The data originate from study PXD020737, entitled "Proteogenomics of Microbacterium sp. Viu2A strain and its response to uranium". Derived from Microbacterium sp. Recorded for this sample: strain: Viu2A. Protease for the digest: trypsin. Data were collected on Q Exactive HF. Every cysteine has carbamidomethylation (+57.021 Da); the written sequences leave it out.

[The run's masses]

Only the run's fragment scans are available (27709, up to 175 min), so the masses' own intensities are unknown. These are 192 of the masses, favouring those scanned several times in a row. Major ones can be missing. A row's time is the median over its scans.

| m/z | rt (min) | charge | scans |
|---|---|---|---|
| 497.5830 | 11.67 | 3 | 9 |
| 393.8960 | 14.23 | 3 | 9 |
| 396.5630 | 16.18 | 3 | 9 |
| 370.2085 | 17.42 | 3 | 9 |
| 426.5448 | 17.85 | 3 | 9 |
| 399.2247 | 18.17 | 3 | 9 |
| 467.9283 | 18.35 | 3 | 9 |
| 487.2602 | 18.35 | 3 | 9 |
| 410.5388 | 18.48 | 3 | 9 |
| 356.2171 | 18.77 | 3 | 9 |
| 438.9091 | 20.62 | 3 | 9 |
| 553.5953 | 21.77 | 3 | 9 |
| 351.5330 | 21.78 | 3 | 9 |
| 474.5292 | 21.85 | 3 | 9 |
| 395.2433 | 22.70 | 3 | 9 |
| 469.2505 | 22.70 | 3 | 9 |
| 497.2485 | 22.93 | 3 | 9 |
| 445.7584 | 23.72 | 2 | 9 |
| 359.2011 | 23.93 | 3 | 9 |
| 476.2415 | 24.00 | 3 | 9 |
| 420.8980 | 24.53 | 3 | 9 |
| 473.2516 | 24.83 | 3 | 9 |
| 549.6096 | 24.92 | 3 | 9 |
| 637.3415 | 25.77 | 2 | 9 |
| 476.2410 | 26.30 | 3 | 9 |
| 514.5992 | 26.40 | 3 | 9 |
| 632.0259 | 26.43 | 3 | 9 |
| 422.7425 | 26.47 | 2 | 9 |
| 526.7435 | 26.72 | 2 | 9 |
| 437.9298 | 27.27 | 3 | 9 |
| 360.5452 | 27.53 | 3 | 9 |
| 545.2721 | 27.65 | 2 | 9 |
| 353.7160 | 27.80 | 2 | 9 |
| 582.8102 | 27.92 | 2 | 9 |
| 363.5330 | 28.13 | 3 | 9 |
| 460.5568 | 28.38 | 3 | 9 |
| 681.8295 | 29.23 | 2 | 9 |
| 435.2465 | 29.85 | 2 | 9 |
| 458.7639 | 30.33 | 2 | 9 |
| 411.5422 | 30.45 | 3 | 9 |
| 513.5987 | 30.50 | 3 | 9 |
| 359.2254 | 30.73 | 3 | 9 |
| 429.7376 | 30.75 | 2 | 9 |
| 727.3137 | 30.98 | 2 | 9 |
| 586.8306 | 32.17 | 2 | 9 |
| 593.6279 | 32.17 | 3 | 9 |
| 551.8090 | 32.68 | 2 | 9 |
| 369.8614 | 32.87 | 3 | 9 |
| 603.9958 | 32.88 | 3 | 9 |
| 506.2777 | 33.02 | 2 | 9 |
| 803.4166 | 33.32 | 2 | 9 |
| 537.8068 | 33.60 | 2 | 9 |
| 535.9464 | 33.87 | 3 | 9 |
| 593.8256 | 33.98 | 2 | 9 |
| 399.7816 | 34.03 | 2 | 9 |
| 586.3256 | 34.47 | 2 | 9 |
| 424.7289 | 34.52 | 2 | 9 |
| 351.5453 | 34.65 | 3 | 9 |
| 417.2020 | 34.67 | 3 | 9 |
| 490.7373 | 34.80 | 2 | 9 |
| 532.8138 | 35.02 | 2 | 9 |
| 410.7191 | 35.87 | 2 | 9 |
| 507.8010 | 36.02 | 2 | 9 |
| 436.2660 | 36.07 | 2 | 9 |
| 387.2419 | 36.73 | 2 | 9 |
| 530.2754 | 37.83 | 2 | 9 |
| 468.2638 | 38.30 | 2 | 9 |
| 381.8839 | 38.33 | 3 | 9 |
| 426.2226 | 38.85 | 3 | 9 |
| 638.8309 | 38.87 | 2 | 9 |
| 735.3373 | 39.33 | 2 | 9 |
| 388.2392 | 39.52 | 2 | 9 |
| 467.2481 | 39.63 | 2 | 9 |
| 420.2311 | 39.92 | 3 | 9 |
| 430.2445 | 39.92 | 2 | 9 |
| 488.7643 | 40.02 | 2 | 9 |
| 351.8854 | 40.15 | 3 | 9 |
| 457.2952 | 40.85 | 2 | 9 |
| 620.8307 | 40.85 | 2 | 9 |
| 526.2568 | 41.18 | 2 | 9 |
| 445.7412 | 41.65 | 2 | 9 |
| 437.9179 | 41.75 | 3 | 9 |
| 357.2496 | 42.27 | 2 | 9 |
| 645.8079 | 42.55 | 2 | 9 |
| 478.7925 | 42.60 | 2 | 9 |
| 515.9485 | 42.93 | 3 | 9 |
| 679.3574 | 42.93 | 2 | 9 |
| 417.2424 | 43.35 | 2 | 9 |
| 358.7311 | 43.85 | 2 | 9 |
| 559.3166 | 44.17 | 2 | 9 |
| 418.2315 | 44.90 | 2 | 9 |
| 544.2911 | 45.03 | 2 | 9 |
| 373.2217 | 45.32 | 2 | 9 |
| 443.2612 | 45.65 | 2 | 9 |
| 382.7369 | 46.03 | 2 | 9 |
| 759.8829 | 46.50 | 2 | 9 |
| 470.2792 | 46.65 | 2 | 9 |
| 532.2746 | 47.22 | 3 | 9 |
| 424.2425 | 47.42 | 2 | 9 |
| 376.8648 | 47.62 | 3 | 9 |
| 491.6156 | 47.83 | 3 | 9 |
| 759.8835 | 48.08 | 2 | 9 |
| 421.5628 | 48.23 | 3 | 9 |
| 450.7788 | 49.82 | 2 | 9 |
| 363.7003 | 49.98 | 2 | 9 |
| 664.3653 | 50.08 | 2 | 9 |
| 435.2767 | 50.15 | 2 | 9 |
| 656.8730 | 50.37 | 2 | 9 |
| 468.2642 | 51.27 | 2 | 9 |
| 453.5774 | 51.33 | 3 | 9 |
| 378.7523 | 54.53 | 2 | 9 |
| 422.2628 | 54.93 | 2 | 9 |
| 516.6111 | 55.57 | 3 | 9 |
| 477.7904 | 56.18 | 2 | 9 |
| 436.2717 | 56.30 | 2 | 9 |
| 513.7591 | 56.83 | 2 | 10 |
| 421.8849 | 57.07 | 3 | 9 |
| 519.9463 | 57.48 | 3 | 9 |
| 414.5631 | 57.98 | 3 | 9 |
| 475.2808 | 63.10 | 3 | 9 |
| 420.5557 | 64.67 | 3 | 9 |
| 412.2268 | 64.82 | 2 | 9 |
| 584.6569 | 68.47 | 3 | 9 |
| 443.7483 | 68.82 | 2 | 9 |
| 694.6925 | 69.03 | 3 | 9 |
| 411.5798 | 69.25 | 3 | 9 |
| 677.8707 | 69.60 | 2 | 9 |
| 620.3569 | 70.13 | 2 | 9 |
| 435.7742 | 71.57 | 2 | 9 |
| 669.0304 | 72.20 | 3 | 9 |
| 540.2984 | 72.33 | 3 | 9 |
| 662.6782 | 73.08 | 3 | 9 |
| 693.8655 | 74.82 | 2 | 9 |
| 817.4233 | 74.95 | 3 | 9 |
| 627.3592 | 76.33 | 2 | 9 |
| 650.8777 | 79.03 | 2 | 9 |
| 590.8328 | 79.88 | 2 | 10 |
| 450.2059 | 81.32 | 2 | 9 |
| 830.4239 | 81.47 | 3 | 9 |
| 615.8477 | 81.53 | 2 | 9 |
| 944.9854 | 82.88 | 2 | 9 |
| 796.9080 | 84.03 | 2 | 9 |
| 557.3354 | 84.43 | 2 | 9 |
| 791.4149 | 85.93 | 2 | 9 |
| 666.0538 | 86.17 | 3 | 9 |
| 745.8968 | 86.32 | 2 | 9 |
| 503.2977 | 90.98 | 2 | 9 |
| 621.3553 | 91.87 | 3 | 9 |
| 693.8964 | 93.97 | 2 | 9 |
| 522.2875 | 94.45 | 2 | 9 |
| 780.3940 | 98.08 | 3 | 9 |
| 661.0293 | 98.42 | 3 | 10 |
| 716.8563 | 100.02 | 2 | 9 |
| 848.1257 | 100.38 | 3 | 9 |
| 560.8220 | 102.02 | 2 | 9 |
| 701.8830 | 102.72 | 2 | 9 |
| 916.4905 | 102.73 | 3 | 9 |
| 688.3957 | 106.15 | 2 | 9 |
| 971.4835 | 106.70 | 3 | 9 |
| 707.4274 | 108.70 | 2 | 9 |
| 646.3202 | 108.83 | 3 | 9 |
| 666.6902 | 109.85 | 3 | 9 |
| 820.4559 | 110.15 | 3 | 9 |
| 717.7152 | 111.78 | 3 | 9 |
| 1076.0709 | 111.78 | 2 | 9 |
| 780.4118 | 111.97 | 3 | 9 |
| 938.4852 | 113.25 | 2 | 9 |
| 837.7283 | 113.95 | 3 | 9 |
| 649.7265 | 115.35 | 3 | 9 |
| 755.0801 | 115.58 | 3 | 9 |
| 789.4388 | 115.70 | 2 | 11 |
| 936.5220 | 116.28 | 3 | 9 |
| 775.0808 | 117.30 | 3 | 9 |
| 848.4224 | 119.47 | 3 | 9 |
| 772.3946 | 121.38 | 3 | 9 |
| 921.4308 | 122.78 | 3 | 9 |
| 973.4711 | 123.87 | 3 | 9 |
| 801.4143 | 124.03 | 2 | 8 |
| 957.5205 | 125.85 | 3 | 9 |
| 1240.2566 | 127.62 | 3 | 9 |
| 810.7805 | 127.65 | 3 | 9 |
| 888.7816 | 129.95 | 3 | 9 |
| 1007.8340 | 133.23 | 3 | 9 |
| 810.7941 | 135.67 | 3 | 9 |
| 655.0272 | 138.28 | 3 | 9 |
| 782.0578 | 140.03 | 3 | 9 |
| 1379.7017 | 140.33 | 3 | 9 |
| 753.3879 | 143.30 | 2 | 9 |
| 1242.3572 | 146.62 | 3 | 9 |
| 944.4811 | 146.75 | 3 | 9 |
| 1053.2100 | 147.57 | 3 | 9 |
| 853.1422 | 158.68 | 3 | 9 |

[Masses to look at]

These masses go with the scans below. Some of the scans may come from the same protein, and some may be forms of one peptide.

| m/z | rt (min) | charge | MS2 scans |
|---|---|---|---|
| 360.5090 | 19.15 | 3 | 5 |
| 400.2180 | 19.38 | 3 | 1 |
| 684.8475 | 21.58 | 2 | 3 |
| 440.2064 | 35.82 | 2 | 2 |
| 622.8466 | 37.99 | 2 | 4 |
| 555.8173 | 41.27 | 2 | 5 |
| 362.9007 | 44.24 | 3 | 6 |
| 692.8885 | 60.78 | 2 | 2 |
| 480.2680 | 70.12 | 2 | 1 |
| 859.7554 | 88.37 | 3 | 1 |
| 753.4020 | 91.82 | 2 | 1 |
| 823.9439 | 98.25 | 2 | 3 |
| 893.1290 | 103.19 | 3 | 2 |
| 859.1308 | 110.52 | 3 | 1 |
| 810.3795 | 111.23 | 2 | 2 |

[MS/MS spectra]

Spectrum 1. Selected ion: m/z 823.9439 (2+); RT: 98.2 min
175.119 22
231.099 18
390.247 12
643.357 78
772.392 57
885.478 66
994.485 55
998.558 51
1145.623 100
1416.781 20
Peptide: TETGLFLLEGPQSVR (secure)
Peak assignments: 175.12 is y1+, 231.10 is b2+, 643.36 is y6+, 772.39 is y7+, 885.48 is y8+, 998.56 is y9+, 1145.62 is y10+, 1416.78 is y13+

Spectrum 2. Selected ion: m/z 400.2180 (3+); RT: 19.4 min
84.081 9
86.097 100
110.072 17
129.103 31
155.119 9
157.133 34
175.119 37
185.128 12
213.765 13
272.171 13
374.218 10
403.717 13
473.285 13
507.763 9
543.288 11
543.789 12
Peptide: IAAHEAAFGRR (uncertain)
Peak assignments: 86.10 is imm(L/I), 110.07 is imm(H), 157.13 is a2+, 175.12 is y1+, 185.13 is b2+, 403.72 is y7++, 507.76 is y9++, 543.29 is y10++, 543.79 is y10++ isotope

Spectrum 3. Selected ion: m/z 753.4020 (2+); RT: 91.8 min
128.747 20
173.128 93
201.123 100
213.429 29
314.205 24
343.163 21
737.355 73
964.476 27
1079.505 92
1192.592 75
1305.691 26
Peptide: SLLLDNINADYVR (probable)
Peak assignments: 173.13 is a2+, 201.12 is b2+, 314.21 is b3+, 737.36 is y6+, 964.48 is y8+, 1079.51 is y9+, 1192.59 is y10+, 1305.69 is y11+

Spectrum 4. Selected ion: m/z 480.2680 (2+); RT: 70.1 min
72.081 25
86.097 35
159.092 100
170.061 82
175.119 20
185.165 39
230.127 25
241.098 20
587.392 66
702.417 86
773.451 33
Peptide: WADSLIVR (secure)
Peak assignments: 72.08 is imm(V), 86.10 is imm(L/I), 159.09 is imm(W), 175.12 is y1+, 230.13 is a2+, 587.39 is y5+, 702.42 is y6+, 773.45 is y7+

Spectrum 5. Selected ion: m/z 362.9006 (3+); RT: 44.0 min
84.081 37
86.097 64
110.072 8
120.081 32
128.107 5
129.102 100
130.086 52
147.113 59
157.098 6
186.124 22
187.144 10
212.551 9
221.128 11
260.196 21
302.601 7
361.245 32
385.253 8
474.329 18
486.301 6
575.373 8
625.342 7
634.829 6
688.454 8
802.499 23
Peptide: VGKNLTLTLK (secure)
Peak assignments: 84.08 is imm(K-NH3), 86.10 is imm(L/I), 129.10 is a2+, 130.09 is y1-NH3+, 147.11 is y1+, 157.10 is b2+, 186.12 is int. GK, 260.20 is y2+, 361.25 is y3+, 474.33 is y4+, 575.37 is y5+, 688.45 is y6+, 802.50 is y7+

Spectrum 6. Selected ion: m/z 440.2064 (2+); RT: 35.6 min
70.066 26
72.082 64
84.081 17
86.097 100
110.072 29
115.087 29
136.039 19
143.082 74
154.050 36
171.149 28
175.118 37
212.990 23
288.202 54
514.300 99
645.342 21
Peptide: SM[Oxidation]MPEIR (probable); else SMM[Oxidation]PEIR (outside chance)
Too few site-determining ions to place the modification firmly.
Peak assignments (first sequence): 70.07 is imm(P), 86.10 is imm(L/I), 175.12 is y1+, 288.20 is y2+, 514.30 is y4+, 645.34 is y5+

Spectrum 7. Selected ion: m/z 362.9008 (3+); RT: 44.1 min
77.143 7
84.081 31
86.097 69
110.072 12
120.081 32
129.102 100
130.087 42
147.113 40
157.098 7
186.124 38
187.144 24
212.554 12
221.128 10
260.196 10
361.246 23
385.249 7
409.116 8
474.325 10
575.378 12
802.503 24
Same precursor as scan 5 and at about the same time. Recurring here: that scan's b2+, y1+, y2+, y3+, y4+, y5+ and y7+.
Peptide: VGKNLTLTLK (secure)
Peak assignments: 84.08 is imm(K-NH3), 86.10 is imm(L/I), 129.10 is a2+, 130.09 is y1-NH3+, 147.11 is y1+, 157.10 is b2+, 186.12 is int. GK, 260.20 is y2+, 361.25 is y3+, 474.33 is y4+, 575.38 is y5+, 802.50 is y7+

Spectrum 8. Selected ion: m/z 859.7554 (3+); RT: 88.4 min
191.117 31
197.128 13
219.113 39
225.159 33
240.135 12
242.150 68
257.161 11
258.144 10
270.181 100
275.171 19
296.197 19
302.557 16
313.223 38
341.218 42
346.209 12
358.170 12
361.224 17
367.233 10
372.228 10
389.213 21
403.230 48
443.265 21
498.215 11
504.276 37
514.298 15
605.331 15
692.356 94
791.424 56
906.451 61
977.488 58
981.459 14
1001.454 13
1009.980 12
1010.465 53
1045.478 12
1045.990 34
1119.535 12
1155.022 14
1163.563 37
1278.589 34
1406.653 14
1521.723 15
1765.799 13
Peptide: VGLAFAGPVEDDKDWADVSTTGAQK (secure)
Peak assignments: 191.12 is int. AF-CO, 197.13 is int. PV, 219.11 is int. AF, 242.15 is int. GLA, 257.16 is y2-H2O+, 258.14 is y2-NH3+, 270.18 is b3+, 275.17 is y2+, 313.22 is a4+, 341.22 is b4+, 346.21 is y3+, 358.17 is int. TGAQ, 403.23 is y4+, 504.28 is y5+, 605.33 is y6+, 692.36 is y7+, 791.42 is y8+, 906.45 is y9+, 977.49 is y10+, 981.46 is y18++, 1001.45 is y19-NH3++, 1009.98 is y19++, 1045.48 is y20++, 1163.56 is y11+, 1278.59 is y12+, 1521.72 is y14+, 1765.80 is y16+

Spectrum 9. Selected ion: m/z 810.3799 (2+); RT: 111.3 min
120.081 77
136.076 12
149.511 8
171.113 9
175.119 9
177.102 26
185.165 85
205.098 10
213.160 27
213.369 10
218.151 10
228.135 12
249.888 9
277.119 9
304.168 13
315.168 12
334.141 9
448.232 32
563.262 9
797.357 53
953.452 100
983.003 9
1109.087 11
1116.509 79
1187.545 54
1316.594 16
Peptide: VGFEAYGVSFDWSR (secure)
Peak assignments: 120.08 is imm(F), 136.08 is imm(Y), 175.12 is y1+, 177.10 is int. GF-CO, 205.10 is int. GF, 277.12 is int. FE, 304.17 is b3+, 334.14 is int. GFE, 448.23 is y3+, 563.26 is y4+, 797.36 is y6+, 953.45 is y8+, 1116.51 is y9+, 1187.55 is y10+, 1316.59 is y11+

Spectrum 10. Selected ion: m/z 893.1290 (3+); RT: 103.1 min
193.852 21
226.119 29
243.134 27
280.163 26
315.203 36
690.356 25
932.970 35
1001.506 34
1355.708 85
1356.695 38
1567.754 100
Peptide: VSGVLEEVPTVPDPEKPVDLWESR (uncertain)
Peak assignments: 226.12 is b3-H2O+, 243.13 is int. LE, 690.36 is y5+, 932.97 is y16++, 1001.51 is y8+, 1355.71 is y11+, 1567.75 is y13+

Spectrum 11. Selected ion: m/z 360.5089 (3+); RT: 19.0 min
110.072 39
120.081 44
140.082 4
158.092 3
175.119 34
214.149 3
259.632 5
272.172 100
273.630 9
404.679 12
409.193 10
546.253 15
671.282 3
Peptide: HRDHFDPR (secure)
Peak assignments: 110.07 is imm(H), 120.08 is imm(F), 158.09 is y1-NH3+, 175.12 is y1+, 272.17 is y2+, 273.63 is b4++, 404.68 is b6++, 409.19 is b3+, 546.25 is b4+

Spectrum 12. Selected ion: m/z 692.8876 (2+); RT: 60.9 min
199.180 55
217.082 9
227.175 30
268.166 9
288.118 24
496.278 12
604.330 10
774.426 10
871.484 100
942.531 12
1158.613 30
Peptide: LLSEAPGLVEQTK (probable)
Peak assignments: 199.18 is a2+, 217.08 is int. SE, 227.18 is b2+, 268.17 is int. PGL, 288.12 is int. SEA, 496.28 is b5-H2O+, 604.33 is y5+, 774.43 is y7+, 871.48 is y8+, 942.53 is y9+, 1158.61 is y11+

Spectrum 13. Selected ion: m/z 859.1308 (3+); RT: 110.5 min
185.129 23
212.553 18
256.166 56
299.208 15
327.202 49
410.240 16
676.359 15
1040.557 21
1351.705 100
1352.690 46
Peptide: LAAAITAVDDVALPVDHTLTADLNR (uncertain)
Peak assignments: 185.13 is b2+, 256.17 is b3+, 299.21 is a4+, 327.20 is b4+, 676.36 is y12++, 1040.56 is b11+, 1351.71 is y12+

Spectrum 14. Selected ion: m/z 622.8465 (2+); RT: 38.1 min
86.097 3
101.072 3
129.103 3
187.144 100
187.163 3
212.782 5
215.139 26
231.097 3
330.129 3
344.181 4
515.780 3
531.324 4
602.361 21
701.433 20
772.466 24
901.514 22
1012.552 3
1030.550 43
Peptide: TIEEAVAIRDK (secure)
Peak assignments: 86.10 is imm(L/I), 129.10 is y1-H2O+, 187.14 is a2+, 215.14 is b2+, 330.13 is int. EEA, 344.18 is b3+, 515.78 is y9++, 531.32 is y4+, 602.36 is y5+, 701.43 is y6+, 772.47 is y7+, 901.51 is y8+, 1030.55 is y9+

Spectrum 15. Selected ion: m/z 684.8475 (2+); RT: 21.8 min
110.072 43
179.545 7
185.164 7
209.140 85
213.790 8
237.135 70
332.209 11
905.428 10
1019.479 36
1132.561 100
Peptide: HVINGTETAEAAR (probable)
Peak assignments: 110.07 is imm(H), 209.14 is a2+, 237.14 is b2+, 332.21 is b3-H2O+, 905.43 is y9+, 1019.48 is y10+, 1132.56 is y11+

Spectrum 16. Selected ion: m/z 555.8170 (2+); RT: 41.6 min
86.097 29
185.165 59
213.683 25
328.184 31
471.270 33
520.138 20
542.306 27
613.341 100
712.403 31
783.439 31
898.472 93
Peptide: VLDAVAAPQAR (secure)
Peak assignments: 86.10 is imm(L/I), 185.17 is a2+, 328.18 is b3+, 471.27 is y4+, 542.31 is y5+, 613.34 is y6+, 712.40 is y7+, 783.44 is y8+, 898.47 is y9+

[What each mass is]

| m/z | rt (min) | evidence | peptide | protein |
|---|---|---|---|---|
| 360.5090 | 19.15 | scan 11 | HRDHFDPR | Iron-sulfur cluster-binding protein, RIESKE family (A0A4Y4B5T9) |
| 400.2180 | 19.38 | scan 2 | IAAHEAAFGRR (only a guess) | sufS, if the peptide is right |
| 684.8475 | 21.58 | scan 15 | HVINGTETAEAAR | methylmalonate-semialdehyde dehydrogenase (CoA acylating) (A0AAD3X3M2) |
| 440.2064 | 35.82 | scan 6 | SM[Oxidation]MPEIR (site uncertain) | glpK |
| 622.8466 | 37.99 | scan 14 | TIEEAVAIRDK | Dehydrogenase (A0A4Y4B5A4) |
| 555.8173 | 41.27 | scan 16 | VLDAVAAPQAR | MoxR-like ATPase (A0A4Y4B8H6) |
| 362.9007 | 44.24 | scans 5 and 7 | VGKNLTLTLK | rpsH |
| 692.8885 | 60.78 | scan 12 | LLSEAPGLVEQTK | leuS |
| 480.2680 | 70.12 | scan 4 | WADSLIVR | DUF1349 domain-containing protein (A0A4Y4B367) |
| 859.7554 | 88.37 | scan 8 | VGLAFAGPVEDDKDWADVSTTGAQK | leuS |
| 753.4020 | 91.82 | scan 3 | SLLLDNINADYVR | ABC transporter permease (A0ACD4BAQ7) |
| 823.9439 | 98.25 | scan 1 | TETGLFLLEGPQSVR | RNA methyltransferase (A0A4Y4B782) |
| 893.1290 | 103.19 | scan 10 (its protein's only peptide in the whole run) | VSGVLEEVPTVPDPEKPVDLWESR (uncertain) | ABC transporter ATP-binding protein (A0AAJ5VCY7), if the peptide is right (rests on one peptide) |
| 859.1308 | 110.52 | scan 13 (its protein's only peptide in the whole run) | LAAAITAVDDVALPVDHTLTADLNR (uncertain) | 4-amino-4-deoxychorismate lyase (A0A4Y4B5S8), if the peptide is right (rests on one peptide) |
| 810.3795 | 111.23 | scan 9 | VGFEAYGVSFDWSR | leuS |

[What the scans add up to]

- Scans 8, 9 and 12: 3 peptides of Leucine--tRNA ligase (leuS, A0A4Y4B777, Microbacterium maritypicum). These scans cover residues 126-139, 652-676 and 710-722 of its 863 residues.